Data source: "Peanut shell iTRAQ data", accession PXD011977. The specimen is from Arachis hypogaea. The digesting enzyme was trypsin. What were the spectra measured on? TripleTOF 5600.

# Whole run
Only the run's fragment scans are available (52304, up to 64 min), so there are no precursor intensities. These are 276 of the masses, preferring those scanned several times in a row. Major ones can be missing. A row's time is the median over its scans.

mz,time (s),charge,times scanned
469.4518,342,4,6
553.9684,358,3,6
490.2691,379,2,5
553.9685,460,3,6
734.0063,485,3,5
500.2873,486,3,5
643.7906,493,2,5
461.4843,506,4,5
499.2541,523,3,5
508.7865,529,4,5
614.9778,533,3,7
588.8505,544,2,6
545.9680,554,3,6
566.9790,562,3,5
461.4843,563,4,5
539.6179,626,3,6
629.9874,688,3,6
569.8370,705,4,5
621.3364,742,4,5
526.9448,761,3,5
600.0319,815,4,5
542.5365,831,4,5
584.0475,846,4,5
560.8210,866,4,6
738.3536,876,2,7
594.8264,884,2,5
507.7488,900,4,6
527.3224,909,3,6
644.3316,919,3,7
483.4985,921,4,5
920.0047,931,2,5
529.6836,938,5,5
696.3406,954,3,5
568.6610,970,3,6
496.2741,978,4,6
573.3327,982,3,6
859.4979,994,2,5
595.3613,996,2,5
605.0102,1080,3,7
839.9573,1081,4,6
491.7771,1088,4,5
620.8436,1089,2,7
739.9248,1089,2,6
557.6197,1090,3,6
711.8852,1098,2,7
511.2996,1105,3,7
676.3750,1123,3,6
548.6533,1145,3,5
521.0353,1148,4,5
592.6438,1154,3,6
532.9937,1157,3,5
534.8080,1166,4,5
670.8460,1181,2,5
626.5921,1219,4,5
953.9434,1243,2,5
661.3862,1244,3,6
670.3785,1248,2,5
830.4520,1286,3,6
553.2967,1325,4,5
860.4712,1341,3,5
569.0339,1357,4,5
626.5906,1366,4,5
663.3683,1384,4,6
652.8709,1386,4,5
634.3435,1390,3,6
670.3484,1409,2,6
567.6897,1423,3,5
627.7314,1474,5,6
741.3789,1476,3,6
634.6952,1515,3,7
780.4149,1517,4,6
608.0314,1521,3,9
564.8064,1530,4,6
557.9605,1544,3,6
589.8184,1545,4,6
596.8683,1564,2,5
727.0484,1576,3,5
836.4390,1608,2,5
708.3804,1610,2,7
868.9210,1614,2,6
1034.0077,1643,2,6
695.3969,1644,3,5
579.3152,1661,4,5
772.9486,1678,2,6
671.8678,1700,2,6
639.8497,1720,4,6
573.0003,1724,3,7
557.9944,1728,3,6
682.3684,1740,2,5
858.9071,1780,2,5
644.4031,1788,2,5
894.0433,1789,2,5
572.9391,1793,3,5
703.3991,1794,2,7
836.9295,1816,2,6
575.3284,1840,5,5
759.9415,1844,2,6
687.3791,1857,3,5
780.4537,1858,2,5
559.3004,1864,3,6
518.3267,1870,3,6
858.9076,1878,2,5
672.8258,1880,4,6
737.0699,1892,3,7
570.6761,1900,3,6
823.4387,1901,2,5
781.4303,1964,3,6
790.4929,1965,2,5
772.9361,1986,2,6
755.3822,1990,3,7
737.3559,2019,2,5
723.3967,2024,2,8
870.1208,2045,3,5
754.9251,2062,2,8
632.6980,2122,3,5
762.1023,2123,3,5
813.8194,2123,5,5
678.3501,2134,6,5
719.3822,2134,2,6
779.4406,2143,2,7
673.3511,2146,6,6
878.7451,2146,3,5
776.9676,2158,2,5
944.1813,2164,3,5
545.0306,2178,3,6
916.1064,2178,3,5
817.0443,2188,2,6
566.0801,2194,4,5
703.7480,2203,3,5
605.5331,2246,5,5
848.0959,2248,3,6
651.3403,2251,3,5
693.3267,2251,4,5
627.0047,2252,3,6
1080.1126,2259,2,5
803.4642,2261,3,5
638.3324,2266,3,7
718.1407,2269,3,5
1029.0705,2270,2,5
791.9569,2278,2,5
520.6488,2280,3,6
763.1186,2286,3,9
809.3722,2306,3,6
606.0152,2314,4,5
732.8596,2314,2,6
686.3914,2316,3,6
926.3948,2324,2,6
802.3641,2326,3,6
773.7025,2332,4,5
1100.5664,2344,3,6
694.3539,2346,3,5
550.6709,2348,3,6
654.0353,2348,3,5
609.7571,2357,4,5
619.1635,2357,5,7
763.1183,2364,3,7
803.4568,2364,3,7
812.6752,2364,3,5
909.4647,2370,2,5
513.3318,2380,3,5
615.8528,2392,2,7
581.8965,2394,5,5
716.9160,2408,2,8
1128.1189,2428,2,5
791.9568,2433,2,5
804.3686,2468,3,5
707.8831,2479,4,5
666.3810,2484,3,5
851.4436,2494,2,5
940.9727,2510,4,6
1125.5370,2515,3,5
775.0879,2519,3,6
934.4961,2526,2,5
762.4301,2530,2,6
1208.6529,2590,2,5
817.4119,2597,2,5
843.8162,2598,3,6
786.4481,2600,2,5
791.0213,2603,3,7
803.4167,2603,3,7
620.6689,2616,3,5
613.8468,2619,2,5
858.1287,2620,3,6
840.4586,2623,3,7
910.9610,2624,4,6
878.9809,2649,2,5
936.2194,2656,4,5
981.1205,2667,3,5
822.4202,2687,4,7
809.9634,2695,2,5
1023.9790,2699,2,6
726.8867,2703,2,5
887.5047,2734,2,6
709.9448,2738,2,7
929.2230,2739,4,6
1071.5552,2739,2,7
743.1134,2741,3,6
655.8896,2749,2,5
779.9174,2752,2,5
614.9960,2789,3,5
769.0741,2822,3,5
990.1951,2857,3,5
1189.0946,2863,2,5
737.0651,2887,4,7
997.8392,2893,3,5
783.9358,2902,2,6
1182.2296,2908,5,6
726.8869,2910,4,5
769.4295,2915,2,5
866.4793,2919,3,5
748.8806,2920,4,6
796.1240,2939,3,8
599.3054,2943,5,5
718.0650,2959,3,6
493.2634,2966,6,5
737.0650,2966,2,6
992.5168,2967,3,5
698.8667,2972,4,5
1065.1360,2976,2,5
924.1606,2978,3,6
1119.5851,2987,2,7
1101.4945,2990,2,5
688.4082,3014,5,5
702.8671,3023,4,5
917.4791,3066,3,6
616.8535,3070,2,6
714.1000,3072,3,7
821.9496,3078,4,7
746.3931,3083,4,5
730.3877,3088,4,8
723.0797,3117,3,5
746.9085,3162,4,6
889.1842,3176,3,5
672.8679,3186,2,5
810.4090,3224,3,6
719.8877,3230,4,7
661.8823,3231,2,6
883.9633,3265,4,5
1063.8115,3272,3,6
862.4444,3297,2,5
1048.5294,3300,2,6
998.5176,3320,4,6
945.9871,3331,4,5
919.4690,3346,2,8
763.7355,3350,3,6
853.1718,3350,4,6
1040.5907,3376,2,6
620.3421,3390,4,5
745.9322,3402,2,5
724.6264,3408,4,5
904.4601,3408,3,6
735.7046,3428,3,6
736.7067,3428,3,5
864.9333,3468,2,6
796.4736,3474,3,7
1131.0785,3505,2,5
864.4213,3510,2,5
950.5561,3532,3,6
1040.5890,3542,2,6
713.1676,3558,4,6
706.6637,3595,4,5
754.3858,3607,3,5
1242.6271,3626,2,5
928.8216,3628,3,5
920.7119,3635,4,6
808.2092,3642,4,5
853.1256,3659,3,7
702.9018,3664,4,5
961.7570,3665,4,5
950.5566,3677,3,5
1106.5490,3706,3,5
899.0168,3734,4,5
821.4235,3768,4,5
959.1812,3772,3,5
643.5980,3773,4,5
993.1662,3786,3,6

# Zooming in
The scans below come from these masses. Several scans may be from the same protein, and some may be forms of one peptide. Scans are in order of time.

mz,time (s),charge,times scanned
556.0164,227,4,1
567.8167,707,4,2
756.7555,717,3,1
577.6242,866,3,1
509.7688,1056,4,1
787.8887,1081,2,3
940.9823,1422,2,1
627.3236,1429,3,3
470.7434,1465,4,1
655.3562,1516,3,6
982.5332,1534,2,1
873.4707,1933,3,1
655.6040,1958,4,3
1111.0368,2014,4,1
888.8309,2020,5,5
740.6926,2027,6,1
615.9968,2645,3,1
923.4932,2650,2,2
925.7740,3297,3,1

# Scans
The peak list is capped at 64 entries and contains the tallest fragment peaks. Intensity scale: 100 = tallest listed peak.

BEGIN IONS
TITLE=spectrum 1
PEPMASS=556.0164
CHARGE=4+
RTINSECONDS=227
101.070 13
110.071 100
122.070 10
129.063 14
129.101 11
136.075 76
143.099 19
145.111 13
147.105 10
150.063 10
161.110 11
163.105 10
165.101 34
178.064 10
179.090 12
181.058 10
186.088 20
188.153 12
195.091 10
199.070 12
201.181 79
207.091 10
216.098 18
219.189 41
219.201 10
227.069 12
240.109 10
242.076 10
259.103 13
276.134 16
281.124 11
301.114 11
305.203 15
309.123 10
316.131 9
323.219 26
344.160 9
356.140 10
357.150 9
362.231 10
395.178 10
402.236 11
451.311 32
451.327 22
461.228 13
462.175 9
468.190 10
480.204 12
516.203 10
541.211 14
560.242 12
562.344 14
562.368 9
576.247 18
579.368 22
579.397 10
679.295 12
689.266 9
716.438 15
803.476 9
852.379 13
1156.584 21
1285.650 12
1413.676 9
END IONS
Proposed sequence: FQGQDQSQQQQDSHQK(itraq8)
ID confidence: 0.85
From: Cupin type-1 domain-containing protein (Ahy_B06g081740, A0A444YLX0)
Annotation: 101.070 -> imm Q, 110.071 -> imm H, 259.103 -> b2-NH3, 276.134 -> b2, 301.114 -> internal GQD, 316.131 -> b3-NH3, 402.236 -> y4^2, 451.311 -> y1, 562.344 -> y2-NH3, 576.247 -> b5, 579.368 -> y2, 716.438 -> y3, 803.476 -> y4, 1156.584 -> y7-H2O, 1285.650 -> y8-NH3, 1413.676 -> y9-NH3

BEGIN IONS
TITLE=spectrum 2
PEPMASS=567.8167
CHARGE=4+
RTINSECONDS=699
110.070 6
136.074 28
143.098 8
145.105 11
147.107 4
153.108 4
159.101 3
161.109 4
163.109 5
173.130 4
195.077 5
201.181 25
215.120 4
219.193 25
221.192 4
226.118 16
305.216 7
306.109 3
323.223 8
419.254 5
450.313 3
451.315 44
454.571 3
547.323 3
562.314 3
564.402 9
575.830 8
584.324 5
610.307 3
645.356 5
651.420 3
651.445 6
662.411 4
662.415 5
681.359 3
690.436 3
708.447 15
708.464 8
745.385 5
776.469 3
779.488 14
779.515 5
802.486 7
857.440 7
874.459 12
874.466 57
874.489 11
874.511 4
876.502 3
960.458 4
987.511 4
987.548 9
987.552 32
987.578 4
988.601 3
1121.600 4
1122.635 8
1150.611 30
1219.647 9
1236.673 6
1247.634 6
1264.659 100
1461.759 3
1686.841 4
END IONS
Proposed sequence: (itraq8)-NRSPDIYNPQAGSLK(itraq8)
ID confidence: 0.99
From: Cupin type-1 domain-containing protein (Ahy_B06g081740, A0A444YLX0)
Annotation: 136.074 -> imm Y, 226.118 -> internal PQ, 419.254 -> b1, 451.315 -> y1, 564.402 -> y2, 645.356 -> b3-NH3, 681.359 -> b9^2, 690.436 -> y4-H2O, 708.464 -> y4, 745.385 -> b10^2, 779.488 -> y5, 857.440 -> b5-NH3, 874.466 -> b5, 987.552 -> b6, 987.578 -> y7-NH3, 1150.611 -> b7, 1247.634 -> b8-NH3, 1264.659 -> b8, 1686.841 -> b13-H2O

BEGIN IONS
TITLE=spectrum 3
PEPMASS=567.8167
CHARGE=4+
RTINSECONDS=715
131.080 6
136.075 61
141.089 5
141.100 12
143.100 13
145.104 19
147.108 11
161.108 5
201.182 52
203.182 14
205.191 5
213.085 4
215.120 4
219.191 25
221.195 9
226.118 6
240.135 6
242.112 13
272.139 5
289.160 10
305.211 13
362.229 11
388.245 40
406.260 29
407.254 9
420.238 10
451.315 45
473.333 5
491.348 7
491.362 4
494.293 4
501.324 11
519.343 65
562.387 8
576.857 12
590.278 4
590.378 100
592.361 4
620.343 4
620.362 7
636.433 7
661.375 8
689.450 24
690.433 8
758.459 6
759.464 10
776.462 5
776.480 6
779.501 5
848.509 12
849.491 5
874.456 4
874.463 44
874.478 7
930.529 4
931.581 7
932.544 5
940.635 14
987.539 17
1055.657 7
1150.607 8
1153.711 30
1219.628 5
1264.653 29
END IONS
The same precursor as scan 2 and at about the same time. The peaks in common include scan 2's b5, b6, b7, b8 and y1.
Proposed sequence: (itraq8)-NRSPDIYNPQAGSLK(itraq8)
ID confidence: 0.90
From: Cupin type-1 domain-containing protein (Ahy_B06g081740, A0A444YLX0)
Annotation: 136.075 -> imm Y, 305.211 -> cleaved tag, 451.315 -> y1, 494.293 -> y7-NH3^2, 690.433 -> y4-H2O, 874.463 -> b5, 987.539 -> b6, 1150.607 -> b7, 1264.653 -> b8
Probable second peptide in the scan: (itraq8)-TLAVSATYPDGK(itraq8)K(itraq8) (4+), giving 519.343 -> b2, 590.378 -> b3, 689.450 -> b4, 776.480 -> b5, 940.635 -> y3, 1055.657 -> y4

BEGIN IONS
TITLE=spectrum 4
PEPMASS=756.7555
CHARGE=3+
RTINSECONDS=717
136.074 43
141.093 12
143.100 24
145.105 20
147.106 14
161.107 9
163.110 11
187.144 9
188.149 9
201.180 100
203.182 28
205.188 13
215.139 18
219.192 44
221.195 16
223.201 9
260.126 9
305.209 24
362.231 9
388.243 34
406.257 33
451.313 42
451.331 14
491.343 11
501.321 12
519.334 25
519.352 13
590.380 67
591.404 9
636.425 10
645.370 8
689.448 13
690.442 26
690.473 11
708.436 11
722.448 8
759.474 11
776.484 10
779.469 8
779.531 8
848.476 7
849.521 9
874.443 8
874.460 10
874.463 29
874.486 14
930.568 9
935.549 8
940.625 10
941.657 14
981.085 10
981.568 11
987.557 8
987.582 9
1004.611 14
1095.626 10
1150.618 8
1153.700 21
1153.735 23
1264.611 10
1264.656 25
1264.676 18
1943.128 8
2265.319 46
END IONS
The same neutral mass as scan 2, in a different charge state and at about the same time. The peaks in common include scan 2's b5, b6, b7, b8 and y1.
Proposed sequence: (itraq8)-NRSPDIYNPQAGSLK(itraq8)
ID confidence: 0.90
From: Cupin type-1 domain-containing protein (Ahy_B06g081740, A0A444YLX0)
Annotation: 136.074 -> imm Y, 451.313 -> y1, 645.370 -> b3-NH3, 690.442 -> y4-H2O, 874.463 -> b5, 987.557 -> b6, 987.582 -> y7-NH3, 1004.611 -> y7, 1150.618 -> b7, 1264.656 -> b8, 1264.676 -> y9-NH3

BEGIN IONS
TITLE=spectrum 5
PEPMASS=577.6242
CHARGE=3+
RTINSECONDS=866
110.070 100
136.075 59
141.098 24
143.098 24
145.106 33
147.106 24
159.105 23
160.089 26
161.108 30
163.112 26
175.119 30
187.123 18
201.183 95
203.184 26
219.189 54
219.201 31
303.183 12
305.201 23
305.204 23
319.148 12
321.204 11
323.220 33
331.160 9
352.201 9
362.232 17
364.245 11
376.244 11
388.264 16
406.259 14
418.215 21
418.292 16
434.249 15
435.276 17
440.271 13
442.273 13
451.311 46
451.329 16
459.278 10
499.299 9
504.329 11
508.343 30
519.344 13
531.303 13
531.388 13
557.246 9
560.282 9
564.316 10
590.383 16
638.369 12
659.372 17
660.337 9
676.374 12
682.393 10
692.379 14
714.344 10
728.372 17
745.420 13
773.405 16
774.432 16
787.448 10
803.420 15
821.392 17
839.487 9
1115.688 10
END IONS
Proposed sequence: RFNLAGNHEQEFLR
ID confidence: 0.99
From: Cupin type-1 domain-containing protein (Ahy_B06g081740, A0A444YLX0)
Annotation: 110.070 -> imm H, 175.119 -> y1, 418.215 -> b3, 435.276 -> y3, 531.303 -> b4, 564.316 -> y4, 659.372 -> b6, 692.379 -> y5, 714.344 -> y12^2, 773.405 -> b7, 803.420 -> y6-H2O

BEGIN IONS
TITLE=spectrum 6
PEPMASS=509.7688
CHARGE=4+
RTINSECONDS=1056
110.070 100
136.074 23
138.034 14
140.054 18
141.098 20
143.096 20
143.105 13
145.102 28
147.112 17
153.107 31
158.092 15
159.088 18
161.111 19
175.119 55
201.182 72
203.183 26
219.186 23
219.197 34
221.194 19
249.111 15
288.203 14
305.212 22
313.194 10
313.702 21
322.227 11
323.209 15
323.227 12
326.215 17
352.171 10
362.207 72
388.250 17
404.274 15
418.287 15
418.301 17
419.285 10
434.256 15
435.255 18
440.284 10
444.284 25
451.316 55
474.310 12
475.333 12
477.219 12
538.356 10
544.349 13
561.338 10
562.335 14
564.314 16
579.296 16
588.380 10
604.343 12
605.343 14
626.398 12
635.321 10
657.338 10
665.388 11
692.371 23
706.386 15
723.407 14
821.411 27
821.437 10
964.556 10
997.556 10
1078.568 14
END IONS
Compared with scan 5, the neutral mass is about 305.20 Da heavier. Shared peaks include scan 5's y1, y4 and y5. Moved by the same mass: scan 5's b3 to 723.407, b6 to 964.556.
Proposed sequence: (itraq8)-RFN(deam)LAGNHEQEFLR
ID confidence: 0.98
From: Cupin type-1 domain-containing protein (Ahy_B06g081740, A0A444YLX0)
Annotation: 110.070 -> imm H, 158.092 -> y1-NH3, 175.119 -> y1, 288.203 -> y2, 305.212 -> cleaved tag, 362.207 -> b3^2, 564.314 -> y4, 657.338 -> y11^2, 692.371 -> y5, 706.386 -> b3-NH3, 723.407 -> b3, 821.411 -> y6, 964.556 -> b6

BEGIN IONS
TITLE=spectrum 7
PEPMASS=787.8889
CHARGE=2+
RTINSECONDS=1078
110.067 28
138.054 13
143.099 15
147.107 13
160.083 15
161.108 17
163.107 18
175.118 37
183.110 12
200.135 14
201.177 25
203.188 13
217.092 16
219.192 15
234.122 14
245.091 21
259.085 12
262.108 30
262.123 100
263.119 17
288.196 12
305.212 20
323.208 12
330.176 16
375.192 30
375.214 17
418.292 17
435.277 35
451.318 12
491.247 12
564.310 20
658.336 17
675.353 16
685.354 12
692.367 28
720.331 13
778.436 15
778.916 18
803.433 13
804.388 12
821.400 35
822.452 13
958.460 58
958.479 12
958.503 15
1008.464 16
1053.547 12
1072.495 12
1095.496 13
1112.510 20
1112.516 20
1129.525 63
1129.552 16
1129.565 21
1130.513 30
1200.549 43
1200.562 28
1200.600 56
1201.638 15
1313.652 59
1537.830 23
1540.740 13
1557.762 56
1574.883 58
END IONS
Against scan 5, the neutral mass is about 156.09 Da lighter. Recurring here: scan 5's y1, y3, y4 and y5. Moved by the same mass: that scan's b3 to 262.123 (b2 here).
Proposed sequence: FNLAGNHEQEFLR
ID confidence: 0.99
From: Cupin type-1 domain-containing protein (Ahy_B06g081740, A0A444YLX0)
Annotation: 175.118 -> y1, 234.122 -> a2, 245.091 -> b2-NH3, 262.123 -> b2, 288.196 -> y2, 435.277 -> y3, 564.310 -> y4, 675.353 -> y5-NH3, 692.367 -> y5, 804.388 -> y6-NH3, 821.400 -> y6, 958.479 -> y7, 1072.495 -> y8, 1112.510 -> y9-NH3, 1129.525 -> y9, 1200.562 -> y10, 1313.652 -> y11

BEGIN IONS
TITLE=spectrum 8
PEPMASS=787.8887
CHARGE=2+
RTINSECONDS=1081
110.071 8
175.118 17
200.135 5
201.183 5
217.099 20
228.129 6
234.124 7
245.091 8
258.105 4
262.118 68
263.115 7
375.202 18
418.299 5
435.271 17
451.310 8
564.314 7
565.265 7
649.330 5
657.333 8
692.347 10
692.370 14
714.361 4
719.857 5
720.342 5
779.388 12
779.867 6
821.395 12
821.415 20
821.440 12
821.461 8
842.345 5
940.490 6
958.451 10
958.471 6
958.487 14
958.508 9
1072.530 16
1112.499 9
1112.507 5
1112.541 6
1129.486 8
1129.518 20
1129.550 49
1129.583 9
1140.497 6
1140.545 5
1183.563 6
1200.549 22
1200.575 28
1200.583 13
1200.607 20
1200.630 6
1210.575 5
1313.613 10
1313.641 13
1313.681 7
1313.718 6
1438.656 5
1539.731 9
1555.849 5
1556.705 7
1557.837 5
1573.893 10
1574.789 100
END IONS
Same precursor as scan 7 and at about the same time. The peaks in common include scan 7's y3, y4, y5, y6, y7, y9, y10 and y11.
Proposed sequence: FNLAGNHEQEFLR
ID confidence: 0.99
From: Cupin type-1 domain-containing protein (Ahy_B06g081740, A0A444YLX0)
Annotation: 110.071 -> imm H, 175.118 -> y1, 234.124 -> a2, 245.091 -> b2-NH3, 262.118 -> b2, 375.202 -> b3, 435.271 -> y3, 564.314 -> y4, 565.265 -> y9^2, 657.333 -> y11^2, 692.370 -> y5, 714.361 -> y12^2, 821.415 -> y6, 958.471 -> y7, 1072.530 -> y8, 1112.507 -> y9-NH3, 1129.550 -> y9, 1140.497 -> b10, 1183.563 -> y10-NH3, 1200.575 -> y10, 1313.641 -> y11

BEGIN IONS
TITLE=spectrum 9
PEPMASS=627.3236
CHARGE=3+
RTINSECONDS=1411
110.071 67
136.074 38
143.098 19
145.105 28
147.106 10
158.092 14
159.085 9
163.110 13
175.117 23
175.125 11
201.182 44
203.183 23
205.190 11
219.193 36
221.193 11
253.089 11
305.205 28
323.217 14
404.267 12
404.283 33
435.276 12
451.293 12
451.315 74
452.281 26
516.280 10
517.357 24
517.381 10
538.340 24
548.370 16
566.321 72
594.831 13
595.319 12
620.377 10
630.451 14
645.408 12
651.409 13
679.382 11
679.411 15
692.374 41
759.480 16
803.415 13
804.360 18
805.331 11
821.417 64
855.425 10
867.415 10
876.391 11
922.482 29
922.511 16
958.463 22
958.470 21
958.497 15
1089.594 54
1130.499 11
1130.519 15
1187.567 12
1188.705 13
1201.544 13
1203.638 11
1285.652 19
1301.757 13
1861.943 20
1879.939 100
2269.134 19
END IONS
Relative to scan 6, this peptide measures about 156.10 Da lighter. The peaks in common include that scan's y1, y5 and y6.
Proposed sequence: (itraq8)-FNLAGN(deam)HEQEFLR
ID confidence: 0.98
From: Cupin type-1 domain-containing protein (Ahy_B06g081740, A0A444YLX0)
Annotation: 110.071 -> imm H, 158.092 -> y1-NH3, 175.117 -> y1, 435.276 -> y3, 452.281 -> b1, 566.321 -> b2, 651.409 -> a3, 679.411 -> b3, 692.374 -> y5, 803.415 -> y6-H2O, 821.417 -> y6, 922.482 -> b6, 958.470 -> y7, 1130.519 -> y9, 1201.544 -> y10

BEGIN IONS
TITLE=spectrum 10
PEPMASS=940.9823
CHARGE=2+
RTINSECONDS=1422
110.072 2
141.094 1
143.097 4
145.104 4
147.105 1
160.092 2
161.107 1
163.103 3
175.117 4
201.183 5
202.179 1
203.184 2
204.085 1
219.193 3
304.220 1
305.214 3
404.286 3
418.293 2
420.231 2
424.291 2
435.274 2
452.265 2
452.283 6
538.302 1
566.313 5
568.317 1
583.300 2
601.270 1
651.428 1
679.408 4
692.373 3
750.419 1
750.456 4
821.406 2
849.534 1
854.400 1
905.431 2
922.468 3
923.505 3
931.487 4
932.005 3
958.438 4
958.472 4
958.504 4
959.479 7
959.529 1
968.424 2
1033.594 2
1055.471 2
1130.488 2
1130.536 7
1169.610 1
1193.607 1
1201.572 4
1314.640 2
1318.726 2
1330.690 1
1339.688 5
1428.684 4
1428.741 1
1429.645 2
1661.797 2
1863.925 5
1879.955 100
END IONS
Proposed sequence: (itraq8)-FNLAGN(deam)HEQEFLR as its M+1 isotope
ID confidence: 0.90
From: Cupin type-1 domain-containing protein (Ahy_B06g081740, A0A444YLX0)
Annotation: 110.072 -> imm H, 175.117 -> y1, 305.214 -> cleaved tag, 424.291 -> a1, 435.274 -> y3, 452.283 -> b1, 566.313 -> b2, 679.408 -> b3, 692.373 -> y5, 750.456 -> b4, 821.406 -> y6, 931.487 -> prec-H2O^2, 958.472 -> y7, 959.479 -> y7 isotope, 1055.471 -> y8-H2O, 1130.536 -> y9, 1201.572 -> y10, 1314.640 -> y11, 1428.684 -> y12, 1879.955 -> prec

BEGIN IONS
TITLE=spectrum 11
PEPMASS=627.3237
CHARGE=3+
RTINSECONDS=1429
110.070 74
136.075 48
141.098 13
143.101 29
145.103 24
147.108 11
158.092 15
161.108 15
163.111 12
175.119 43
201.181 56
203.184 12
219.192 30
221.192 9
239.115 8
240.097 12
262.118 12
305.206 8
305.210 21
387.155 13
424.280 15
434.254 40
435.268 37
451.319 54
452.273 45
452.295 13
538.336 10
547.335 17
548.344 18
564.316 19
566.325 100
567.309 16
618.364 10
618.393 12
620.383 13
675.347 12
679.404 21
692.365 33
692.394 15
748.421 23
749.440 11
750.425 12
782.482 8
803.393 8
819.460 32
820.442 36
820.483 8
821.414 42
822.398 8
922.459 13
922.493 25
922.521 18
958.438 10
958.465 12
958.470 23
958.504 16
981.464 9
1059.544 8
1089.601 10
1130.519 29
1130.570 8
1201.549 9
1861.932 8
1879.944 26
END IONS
Same precursor as scan 9 and at about the same time. Recurring here: that scan's b6, y1, y3, y5, y6, y7, y9 and y10.
Proposed sequence: (itraq8)-FNLAGN(deam)HEQEFLR
ID confidence: 0.98
From: Cupin type-1 domain-containing protein (Ahy_B06g081740, A0A444YLX0)
Annotation: 110.070 -> imm H, 158.092 -> y1-NH3, 175.119 -> y1, 305.210 -> cleaved tag, 424.280 -> a1, 435.268 -> y3, 452.273 -> b1, 538.336 -> a2, 564.316 -> y4, 566.325 -> b2, 675.347 -> y5-NH3, 679.404 -> b3, 692.365 -> y5, 803.393 -> y6-H2O, 821.414 -> y6, 922.493 -> b6, 958.470 -> y7, 1059.544 -> b7, 1130.519 -> y9, 1201.549 -> y10, 1879.944 -> prec

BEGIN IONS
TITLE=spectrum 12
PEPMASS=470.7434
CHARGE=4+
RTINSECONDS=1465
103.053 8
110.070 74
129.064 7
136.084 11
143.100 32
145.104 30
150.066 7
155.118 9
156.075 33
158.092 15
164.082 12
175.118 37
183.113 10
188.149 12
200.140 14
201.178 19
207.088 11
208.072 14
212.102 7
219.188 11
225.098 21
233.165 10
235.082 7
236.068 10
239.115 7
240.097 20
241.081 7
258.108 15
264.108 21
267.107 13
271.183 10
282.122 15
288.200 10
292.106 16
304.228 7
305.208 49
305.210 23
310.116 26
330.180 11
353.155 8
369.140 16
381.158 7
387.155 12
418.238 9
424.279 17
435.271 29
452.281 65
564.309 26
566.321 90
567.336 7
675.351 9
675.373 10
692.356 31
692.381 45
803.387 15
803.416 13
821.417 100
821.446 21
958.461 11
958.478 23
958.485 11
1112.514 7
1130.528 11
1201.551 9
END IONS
The same neutral mass as scan 9, at another charge. The peaks in common include scan 9's b2, y1, y3, y5, y6, y7, y9 and y10.
Proposed sequence: (itraq8)-FNLAGN(deam)HEQEFLR
ID confidence: 0.90
From: Cupin type-1 domain-containing protein (Ahy_B06g081740, A0A444YLX0)
Annotation: 110.070 -> imm H, 129.064 -> internal AG, 158.092 -> y1-NH3, 175.118 -> y1, 239.115 -> internal HE-CO, 240.097 -> internal EQ-H2O, 258.108 -> internal EQ, 267.107 -> internal HE, 288.200 -> y2, 305.210 -> cleaved tag, 310.116 -> internal GN(deam)H, 418.238 -> y3-NH3, 424.279 -> a1, 435.271 -> y3, 452.281 -> b1, 564.309 -> y4, 566.321 -> b2, 675.351 -> y5-NH3, 692.381 -> y5, 803.416 -> y6-H2O, 821.417 -> y6, 958.478 -> y7, 1112.514 -> y9-H2O, 1130.528 -> y9, 1201.551 -> y10

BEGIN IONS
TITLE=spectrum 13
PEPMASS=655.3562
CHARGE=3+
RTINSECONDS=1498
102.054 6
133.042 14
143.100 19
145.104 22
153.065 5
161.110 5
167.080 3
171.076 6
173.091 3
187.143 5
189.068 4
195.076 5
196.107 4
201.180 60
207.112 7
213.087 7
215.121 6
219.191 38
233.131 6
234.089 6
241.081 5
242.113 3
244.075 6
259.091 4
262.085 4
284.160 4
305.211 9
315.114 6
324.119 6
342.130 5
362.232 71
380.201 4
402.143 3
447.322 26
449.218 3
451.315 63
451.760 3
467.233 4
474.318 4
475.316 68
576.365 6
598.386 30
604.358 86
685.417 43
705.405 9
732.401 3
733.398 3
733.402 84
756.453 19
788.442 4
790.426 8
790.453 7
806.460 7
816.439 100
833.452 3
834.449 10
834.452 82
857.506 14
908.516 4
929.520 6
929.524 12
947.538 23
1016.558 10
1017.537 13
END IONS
Proposed sequence: (itraq8)-GIEETIC(cam)TASFK(itraq8)
ID confidence: 0.99
From: Cupin type-1 domain-containing protein (Ahy_B06g081740, A0A444YLX0)
Annotation: 102.054 -> imm E, 133.042 -> imm C(cam), 173.091 -> internal TA, 234.089 -> internal C(cam)T-CO, 241.081 -> internal EE-H2O, 244.075 -> internal C(cam)T-H2O, 259.091 -> internal EE, 262.085 -> internal C(cam)T, 305.211 -> cleaved tag, 362.232 -> b1, 447.322 -> a2, 451.315 -> y1, 475.316 -> b2, 576.365 -> a3, 598.386 -> y2, 604.358 -> b3, 685.417 -> y3, 705.405 -> a4, 733.402 -> b4, 756.453 -> y4, 806.460 -> a5, 816.439 -> b5-H2O, 834.452 -> b5, 857.506 -> y5, 929.524 -> b6-H2O, 947.538 -> b6, 1017.537 -> y6

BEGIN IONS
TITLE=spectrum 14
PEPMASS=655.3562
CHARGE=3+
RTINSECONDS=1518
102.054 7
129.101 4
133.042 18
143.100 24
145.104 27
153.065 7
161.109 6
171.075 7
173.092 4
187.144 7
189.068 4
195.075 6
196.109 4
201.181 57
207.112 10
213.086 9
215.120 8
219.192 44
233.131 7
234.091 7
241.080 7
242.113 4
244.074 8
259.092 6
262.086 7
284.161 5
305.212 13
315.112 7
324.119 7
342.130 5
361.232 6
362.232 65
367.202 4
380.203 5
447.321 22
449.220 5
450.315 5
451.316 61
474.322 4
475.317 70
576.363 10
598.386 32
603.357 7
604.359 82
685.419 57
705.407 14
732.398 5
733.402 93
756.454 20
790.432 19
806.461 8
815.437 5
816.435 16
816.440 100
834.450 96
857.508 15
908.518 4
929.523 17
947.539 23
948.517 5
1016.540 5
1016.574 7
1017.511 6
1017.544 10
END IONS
The same precursor as scan 13 and at about the same time. The peaks in common include that scan's b5, b6, y1, y2, y3, y4, y5 and y6.
Proposed sequence: (itraq8)-GIEETIC(cam)TASFK(itraq8)
ID confidence: 0.99
From: Cupin type-1 domain-containing protein (Ahy_B06g081740, A0A444YLX0)
Annotation: 102.054 -> imm E, 133.042 -> imm C(cam), 173.092 -> internal TA, 234.091 -> internal C(cam)T-CO, 241.080 -> internal EE-H2O, 244.074 -> internal C(cam)T-H2O, 259.092 -> internal EE, 262.086 -> internal C(cam)T, 305.212 -> cleaved tag, 362.232 -> b1, 447.321 -> a2, 451.316 -> y1, 475.317 -> b2, 576.363 -> a3, 598.386 -> y2, 604.359 -> b3, 685.419 -> y3, 705.407 -> a4, 733.402 -> b4, 756.454 -> y4, 816.440 -> b5-H2O, 834.450 -> b5, 857.508 -> y5, 929.523 -> b6-H2O, 947.539 -> b6, 1017.544 -> y6

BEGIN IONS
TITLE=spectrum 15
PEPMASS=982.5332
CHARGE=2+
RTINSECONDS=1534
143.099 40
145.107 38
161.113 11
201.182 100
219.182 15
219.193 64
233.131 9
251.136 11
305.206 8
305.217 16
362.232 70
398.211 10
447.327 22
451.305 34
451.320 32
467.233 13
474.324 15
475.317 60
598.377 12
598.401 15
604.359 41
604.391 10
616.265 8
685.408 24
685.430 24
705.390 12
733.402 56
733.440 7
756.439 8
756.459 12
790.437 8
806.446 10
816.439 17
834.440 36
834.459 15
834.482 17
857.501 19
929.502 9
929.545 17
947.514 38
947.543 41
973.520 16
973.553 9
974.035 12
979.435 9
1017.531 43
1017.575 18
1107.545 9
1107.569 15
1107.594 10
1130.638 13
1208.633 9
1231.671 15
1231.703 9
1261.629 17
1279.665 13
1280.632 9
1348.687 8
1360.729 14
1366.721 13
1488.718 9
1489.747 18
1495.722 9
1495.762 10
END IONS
Same neutral mass as scan 13, in a different charge state. Shared peaks include scan 13's b5, b6, y1, y2, y3, y4, y5 and y6.
Proposed sequence: (itraq8)-GIEETIC(cam)TASFK(itraq8)
ID confidence: 0.99
From: Cupin type-1 domain-containing protein (Ahy_B06g081740, A0A444YLX0)
Annotation: 362.232 -> b1, 447.327 -> a2, 451.320 -> y1, 475.317 -> b2, 598.377 -> y2, 604.359 -> b3, 685.408 -> y3, 733.402 -> b4, 756.459 -> y4, 816.439 -> b5-H2O, 834.459 -> b5, 857.501 -> y5, 947.543 -> b6, 973.520 -> prec-H2O^2, 974.035 -> prec-NH3^2, 1017.531 -> y6, 1107.569 -> b7, 1130.638 -> y7, 1208.633 -> b8, 1231.671 -> y8, 1261.629 -> b9-H2O, 1279.665 -> b9, 1348.687 -> b10-H2O, 1360.729 -> y9, 1489.747 -> y10, 1495.722 -> b11-H2O

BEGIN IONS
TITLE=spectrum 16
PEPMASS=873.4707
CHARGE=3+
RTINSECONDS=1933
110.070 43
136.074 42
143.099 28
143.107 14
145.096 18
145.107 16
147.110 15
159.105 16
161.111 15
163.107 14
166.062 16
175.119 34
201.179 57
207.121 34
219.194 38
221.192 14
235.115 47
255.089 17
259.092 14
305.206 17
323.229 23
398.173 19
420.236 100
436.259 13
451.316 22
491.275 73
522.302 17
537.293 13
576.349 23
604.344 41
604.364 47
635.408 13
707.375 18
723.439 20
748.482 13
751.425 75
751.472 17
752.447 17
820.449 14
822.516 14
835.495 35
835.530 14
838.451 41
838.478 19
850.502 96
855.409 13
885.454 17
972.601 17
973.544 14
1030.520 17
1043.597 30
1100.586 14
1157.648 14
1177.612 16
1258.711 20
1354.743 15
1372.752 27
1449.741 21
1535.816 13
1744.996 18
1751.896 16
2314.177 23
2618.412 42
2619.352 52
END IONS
Proposed sequence: (itraq8)-NALFVPHYNTNAHSIIYALR
ID confidence: 0.99
From: Cupin type-1 domain-containing protein (Ahy_B06g081740, A0A444YLX0)
Annotation: 110.070 -> imm H, 136.074 -> imm Y, 175.119 -> y1, 522.302 -> y4, 748.482 -> y6, 835.495 -> y7, 885.454 -> y15^2, 1043.597 -> y9, 1100.586 -> y19^2, 1157.648 -> y10, 1258.711 -> y11, 1354.743 -> y12-H2O, 1372.752 -> y12, 1535.816 -> y13, 1751.896 -> y15-H2O, 2314.177 -> b18-NH3, 2618.412 -> prec

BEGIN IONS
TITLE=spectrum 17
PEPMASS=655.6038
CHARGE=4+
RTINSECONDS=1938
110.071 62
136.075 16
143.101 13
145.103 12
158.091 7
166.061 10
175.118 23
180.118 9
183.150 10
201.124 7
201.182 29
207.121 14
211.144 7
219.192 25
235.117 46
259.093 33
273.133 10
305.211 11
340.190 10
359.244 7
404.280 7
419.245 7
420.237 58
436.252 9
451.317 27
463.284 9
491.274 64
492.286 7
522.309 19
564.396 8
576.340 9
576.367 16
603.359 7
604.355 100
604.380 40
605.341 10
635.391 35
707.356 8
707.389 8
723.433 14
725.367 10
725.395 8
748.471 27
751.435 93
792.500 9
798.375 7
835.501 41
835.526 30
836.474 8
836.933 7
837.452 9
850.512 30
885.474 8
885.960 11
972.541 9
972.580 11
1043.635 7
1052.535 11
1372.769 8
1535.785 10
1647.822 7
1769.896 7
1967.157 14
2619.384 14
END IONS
Compared with scan 16, the neutral mass is about 1.00 Da heavier. Shared peaks include that scan's y1, y4, y6, y7, y13 and y15^2.
Proposed sequence: (itraq8)-N(deam)ALFVPHYNTNAHSIIYALR
ID confidence: 0.99
From: Cupin type-1 domain-containing protein (Ahy_B06g081740, A0A444YLX0)
Annotation: 110.071 -> imm H, 136.075 -> imm Y, 158.091 -> y1-NH3, 175.118 -> y1, 201.124 -> internal SI, 235.117 -> internal PH, 305.211 -> cleaved tag, 359.244 -> y3, 420.237 -> b1, 463.284 -> a2, 491.274 -> b2, 522.309 -> y4, 576.367 -> a3, 604.355 -> b3, 635.391 -> y5, 723.433 -> a4, 748.471 -> y6, 751.435 -> b4, 835.501 -> y7, 836.933 -> y14^2, 850.512 -> b5, 885.474 -> y15^2, 972.580 -> y8, 1535.785 -> y13, 1647.822 -> b12, 1769.896 -> y15, 2619.384 -> prec

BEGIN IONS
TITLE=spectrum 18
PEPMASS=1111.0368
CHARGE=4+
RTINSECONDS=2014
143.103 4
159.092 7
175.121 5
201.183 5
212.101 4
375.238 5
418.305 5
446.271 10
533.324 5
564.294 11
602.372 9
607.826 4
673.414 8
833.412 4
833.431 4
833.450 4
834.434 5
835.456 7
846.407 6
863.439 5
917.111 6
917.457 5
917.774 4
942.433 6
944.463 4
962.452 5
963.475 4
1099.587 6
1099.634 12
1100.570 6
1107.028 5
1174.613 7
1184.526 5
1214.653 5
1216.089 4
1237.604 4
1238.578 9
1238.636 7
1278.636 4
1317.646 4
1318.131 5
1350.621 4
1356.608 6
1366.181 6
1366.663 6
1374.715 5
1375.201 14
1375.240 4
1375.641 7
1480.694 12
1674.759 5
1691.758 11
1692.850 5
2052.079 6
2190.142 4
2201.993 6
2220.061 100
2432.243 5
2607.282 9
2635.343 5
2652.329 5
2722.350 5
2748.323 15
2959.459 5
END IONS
Proposed sequence: (itraq8)-LNAQRPDN(deam)RIESEGGYIETWNPNNQEFEC(cam)AGVALSR as its M+1 isotope
ID confidence: 0.85
From: Cupin type-1 domain-containing protein (Ahy_B06g081740, A0A444YLX0)
Annotation: 159.092 -> imm W, 175.121 -> y1, 375.238 -> y3, 418.305 -> b1, 446.271 -> y4, 602.372 -> y6, 607.826 -> b8^2, 673.414 -> y7, 833.431 -> y8, 834.434 -> y8 isotope, 846.407 -> y15^2, 917.111 -> b21^3, 944.463 -> y9-H2O, 963.475 -> b15-NH3^2, 1099.634 -> b7, 1174.613 -> b18^2, 1214.653 -> b8, 1216.089 -> b19-H2O^2, 1238.578 -> y11, 1318.131 -> b20^2, 1366.181 -> b21-H2O^2, 1366.663 -> y12, 1375.201 -> b21^2, 1480.694 -> y13, 1674.759 -> y15-NH3, 1691.758 -> y15, 2432.243 -> b19-NH3, 2635.343 -> b20

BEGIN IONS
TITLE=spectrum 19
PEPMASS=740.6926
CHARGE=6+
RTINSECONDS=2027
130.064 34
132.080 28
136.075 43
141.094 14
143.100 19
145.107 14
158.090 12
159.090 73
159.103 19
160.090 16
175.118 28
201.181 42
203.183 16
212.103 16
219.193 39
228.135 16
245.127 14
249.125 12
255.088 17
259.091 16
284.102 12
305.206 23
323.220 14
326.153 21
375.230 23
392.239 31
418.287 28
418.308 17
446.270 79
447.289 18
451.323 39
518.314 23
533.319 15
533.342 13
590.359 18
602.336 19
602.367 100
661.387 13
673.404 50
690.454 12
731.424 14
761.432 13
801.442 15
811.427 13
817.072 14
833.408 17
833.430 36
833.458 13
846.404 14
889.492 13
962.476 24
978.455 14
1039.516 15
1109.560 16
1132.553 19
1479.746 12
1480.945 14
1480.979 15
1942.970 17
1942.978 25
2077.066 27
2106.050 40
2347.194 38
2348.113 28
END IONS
Proposed sequence: (itraq8)-LNAQRPDNRIESEGGYIETWNPNNQEFEC(cam)AGVALSR
ID confidence: 0.45
Other possibilities: (itraq8)-LNAQRPDNRLESEGGYIETWNPNNQEFEC(cam)AGVALSR (0.45)
From: Cupin type-1 domain-containing protein (Ahy_B06g081740, A0A444YLX0)
Annotation, assuming the first: 136.075 -> imm Y, 158.090 -> y1-NH3, 159.090 -> imm W, 175.118 -> y1, 228.135 -> internal AGV, 245.127 -> y2-NH3, 375.230 -> y3, 446.270 -> y4, 602.367 -> y6, 673.404 -> y7, 731.424 -> b4, 833.430 -> y8, 846.404 -> y15^2, 962.476 -> y9, 1109.560 -> y10, 2347.194 -> b18

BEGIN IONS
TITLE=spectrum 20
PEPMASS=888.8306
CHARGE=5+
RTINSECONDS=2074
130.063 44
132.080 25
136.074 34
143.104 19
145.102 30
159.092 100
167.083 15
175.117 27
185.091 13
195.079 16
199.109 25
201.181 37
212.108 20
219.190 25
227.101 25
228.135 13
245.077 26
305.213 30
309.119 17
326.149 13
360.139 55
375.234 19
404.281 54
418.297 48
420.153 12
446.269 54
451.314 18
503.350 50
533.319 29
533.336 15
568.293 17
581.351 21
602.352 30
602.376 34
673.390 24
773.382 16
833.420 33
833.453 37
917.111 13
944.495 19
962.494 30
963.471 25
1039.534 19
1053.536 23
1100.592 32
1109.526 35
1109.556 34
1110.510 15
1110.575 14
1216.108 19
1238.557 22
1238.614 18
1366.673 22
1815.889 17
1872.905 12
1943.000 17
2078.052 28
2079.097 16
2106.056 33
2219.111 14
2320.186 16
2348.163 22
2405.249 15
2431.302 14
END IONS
Proposed sequence: (itraq8)-LN(deam)AQRPDNRIESEGGYIETWNPNNQEFEC(cam)AGVALSR
ID confidence: 0.45
Other possibilities: (itraq8)-LN(deam)AQRPDNRLESEGGYIETWNPNNQEFEC(cam)AGVALSR (0.45)
From: Cupin type-1 domain-containing protein (Ahy_B06g081740, A0A444YLX0)
Annotation, assuming the first: 136.074 -> imm Y, 159.092 -> imm W, 175.117 -> y1, 305.213 -> cleaved tag, 375.234 -> y3, 418.297 -> b1, 446.269 -> y4, 533.319 -> b2, 602.352 -> y6, 673.390 -> y7, 833.420 -> y8, 917.111 -> b21^3, 963.471 -> b15-NH3^2, 1053.536 -> b16^2, 1100.592 -> b7, 1109.526 -> y10, 1216.108 -> b19-H2O^2, 1238.557 -> y11, 1366.673 -> b21-NH3^2, 1943.000 -> b15, 2078.052 -> a16, 2106.056 -> b16, 2219.111 -> b17, 2348.163 -> b18

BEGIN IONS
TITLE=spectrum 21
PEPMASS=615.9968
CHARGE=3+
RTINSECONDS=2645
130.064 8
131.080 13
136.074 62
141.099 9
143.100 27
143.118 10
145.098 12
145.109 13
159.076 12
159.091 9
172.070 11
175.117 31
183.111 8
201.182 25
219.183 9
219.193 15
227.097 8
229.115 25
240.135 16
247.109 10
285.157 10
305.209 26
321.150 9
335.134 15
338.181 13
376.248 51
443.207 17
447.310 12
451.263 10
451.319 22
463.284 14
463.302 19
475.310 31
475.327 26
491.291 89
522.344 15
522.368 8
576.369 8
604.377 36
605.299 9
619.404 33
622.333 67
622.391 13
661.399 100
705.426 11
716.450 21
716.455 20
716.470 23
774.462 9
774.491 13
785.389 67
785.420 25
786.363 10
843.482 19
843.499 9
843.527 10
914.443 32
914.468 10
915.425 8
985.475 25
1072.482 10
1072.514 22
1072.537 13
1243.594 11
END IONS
Proposed sequence: (itraq8)-WLGLSAEYGNLYR
ID confidence: 0.99
From: Cupin type-1 domain-containing protein (Ahy_B06g081740, A0A444YLX0)
Annotation: 131.080 -> internal SA-CO, 136.074 -> imm Y, 159.076 -> internal SA, 159.091 -> imm W, 172.070 -> internal GN, 175.117 -> y1, 285.157 -> internal GNL, 321.150 -> y2-NH3, 335.134 -> internal YGN, 338.181 -> y2, 451.263 -> y3, 463.302 -> a1, 491.291 -> b1, 604.377 -> b2, 605.299 -> y5-NH3, 622.333 -> y5, 661.399 -> b3, 774.491 -> b4, 785.389 -> y6, 843.499 -> b5-H2O, 914.443 -> y7, 985.475 -> y8, 1072.514 -> y9

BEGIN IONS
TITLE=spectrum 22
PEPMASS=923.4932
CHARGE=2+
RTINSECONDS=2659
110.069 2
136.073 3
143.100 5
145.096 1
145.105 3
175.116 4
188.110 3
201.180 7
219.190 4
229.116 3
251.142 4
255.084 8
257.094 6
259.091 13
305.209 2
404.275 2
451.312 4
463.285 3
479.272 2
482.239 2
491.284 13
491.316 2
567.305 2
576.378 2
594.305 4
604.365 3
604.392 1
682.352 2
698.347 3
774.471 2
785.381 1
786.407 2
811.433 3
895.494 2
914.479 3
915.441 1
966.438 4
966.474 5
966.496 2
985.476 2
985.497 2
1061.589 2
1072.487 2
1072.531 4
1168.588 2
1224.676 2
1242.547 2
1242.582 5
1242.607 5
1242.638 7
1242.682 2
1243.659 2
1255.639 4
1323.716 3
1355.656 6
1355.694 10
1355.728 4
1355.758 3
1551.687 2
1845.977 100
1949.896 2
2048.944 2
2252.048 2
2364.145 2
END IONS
The same neutral mass as scan 21, at another charge and at about the same time. Recurring here: that scan's b1, b2, y1, y6 and y8.
Proposed sequence: (itraq8)-WLGLSAEYGNLYR
ID confidence: 0.99
From: Cupin type-1 domain-containing protein (Ahy_B06g081740, A0A444YLX0)
Annotation: 136.073 -> imm Y, 175.116 -> y1, 305.209 -> cleaved tag, 463.285 -> a1, 491.284 -> b1, 576.378 -> a2, 604.365 -> b2, 774.471 -> b4, 785.381 -> y6, 914.479 -> prec-H2O^2, 985.476 -> y8, 1061.589 -> b7, 1072.487 -> y9, 1224.676 -> b8, 1242.607 -> y11, 1355.694 -> y12

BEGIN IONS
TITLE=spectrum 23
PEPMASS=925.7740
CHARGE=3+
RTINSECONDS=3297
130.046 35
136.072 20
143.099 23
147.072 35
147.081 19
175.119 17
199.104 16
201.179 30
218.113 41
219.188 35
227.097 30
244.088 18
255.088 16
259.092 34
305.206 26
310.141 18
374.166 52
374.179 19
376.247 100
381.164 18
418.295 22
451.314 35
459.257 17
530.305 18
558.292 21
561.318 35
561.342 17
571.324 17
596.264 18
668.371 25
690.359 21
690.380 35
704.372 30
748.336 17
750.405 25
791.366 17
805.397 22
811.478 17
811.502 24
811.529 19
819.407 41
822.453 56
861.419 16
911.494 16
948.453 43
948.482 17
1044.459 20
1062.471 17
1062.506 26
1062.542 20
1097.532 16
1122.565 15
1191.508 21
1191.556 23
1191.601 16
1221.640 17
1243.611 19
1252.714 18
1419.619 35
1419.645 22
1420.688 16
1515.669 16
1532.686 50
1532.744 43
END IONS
Proposed sequence: (itraq8)-AGQEEENEGGNIFSGFTPEFLAQ
ID confidence: 0.99
From: Cupin type-1 domain-containing protein (Ahy_B06g081740, A0A444YLX0) (or a close relative)
Annotation: 218.113 -> y2, 376.247 -> b1, 558.292 -> internal PEFLA, 690.380 -> b4, 704.372 -> y6, 805.397 -> y7, 819.407 -> b5, 948.453 -> b6, 1062.506 -> b7, 1191.556 -> b8, 1243.611 -> y11, 1419.619 -> b11, 1515.669 -> b12-NH3, 1532.686 -> b12

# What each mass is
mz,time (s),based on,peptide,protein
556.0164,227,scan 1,FQGQDQSQQQQDSHQK(itraq8),Cupin type-1 domain-containing protein (A0A444YLX0)
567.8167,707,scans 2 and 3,(itraq8)-NRSPDIYNPQAGSLK(itraq8),Cupin type-1 domain-containing protein (A0A444YLX0)
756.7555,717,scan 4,(itraq8)-NRSPDIYNPQAGSLK(itraq8),Cupin type-1 domain-containing protein (A0A444YLX0)
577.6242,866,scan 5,RFNLAGNHEQEFLR,Cupin type-1 domain-containing protein (A0A444YLX0)
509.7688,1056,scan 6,(itraq8)-RFN(deam)LAGNHEQEFLR,Cupin type-1 domain-containing protein (A0A444YLX0)
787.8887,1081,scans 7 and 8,FNLAGNHEQEFLR,Cupin type-1 domain-containing protein (A0A444YLX0)
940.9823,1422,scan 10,(itraq8)-FNLAGN(deam)HEQEFLR as its M+1 isotope,Cupin type-1 domain-containing protein (A0A444YLX0)
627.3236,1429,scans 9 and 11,(itraq8)-FNLAGN(deam)HEQEFLR,Cupin type-1 domain-containing protein (A0A444YLX0)
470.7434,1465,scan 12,(itraq8)-FNLAGN(deam)HEQEFLR,Cupin type-1 domain-containing protein (A0A444YLX0)
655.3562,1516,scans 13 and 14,(itraq8)-GIEETIC(cam)TASFK(itraq8),Cupin type-1 domain-containing protein (A0A444YLX0)
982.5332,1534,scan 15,(itraq8)-GIEETIC(cam)TASFK(itraq8),Cupin type-1 domain-containing protein (A0A444YLX0)
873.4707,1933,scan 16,(itraq8)-NALFVPHYNTNAHSIIYALR,Cupin type-1 domain-containing protein (A0A444YLX0)
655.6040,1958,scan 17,(itraq8)-N(deam)ALFVPHYNTNAHSIIYALR,Cupin type-1 domain-containing protein (A0A444YLX0)
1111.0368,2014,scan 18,(itraq8)-LNAQRPDN(deam)RIESEGGYIETWNPNNQEFEC(cam)AGVALSR as its M+1 isotope,Cupin type-1 domain-containing protein (A0A444YLX0)
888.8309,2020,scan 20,(itraq8)-LN(deam)AQRPDNRIESEGGYIETWNPNNQEFEC(cam)AGVALSR (I or L uncertain),Cupin type-1 domain-containing protein (A0A444YLX0)
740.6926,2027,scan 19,(itraq8)-LNAQRPDNRIESEGGYIETWNPNNQEFEC(cam)AGVALSR (I or L uncertain),Cupin type-1 domain-containing protein (A0A444YLX0)
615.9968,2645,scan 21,(itraq8)-WLGLSAEYGNLYR,Cupin type-1 domain-containing protein (A0A444YLX0)
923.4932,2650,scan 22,(itraq8)-WLGLSAEYGNLYR,Cupin type-1 domain-containing protein (A0A444YLX0)
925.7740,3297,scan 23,(itraq8)-AGQEEENEGGNIFSGFTPEFLAQ,Cupin type-1 domain-containing protein (A0A444YLX0) (or a close relative)

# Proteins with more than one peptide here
- Scans 1, 2, 3, 4, 5, 6, 7, 8, 9, 10, 11, 12, 13, 14, 15, 16, 17, 18, 19, 20, 21, 22 and 23: 9 peptides of Cupin type-1 domain-containing protein (Ahy_B06g081740, A0A444YLX0). These scans cover residues 72-107, 166-181, 230-243, 283-305, 387-398, 404-418 and 430-462 of its 571 residues. 1 of the peptides could also come from a close relative.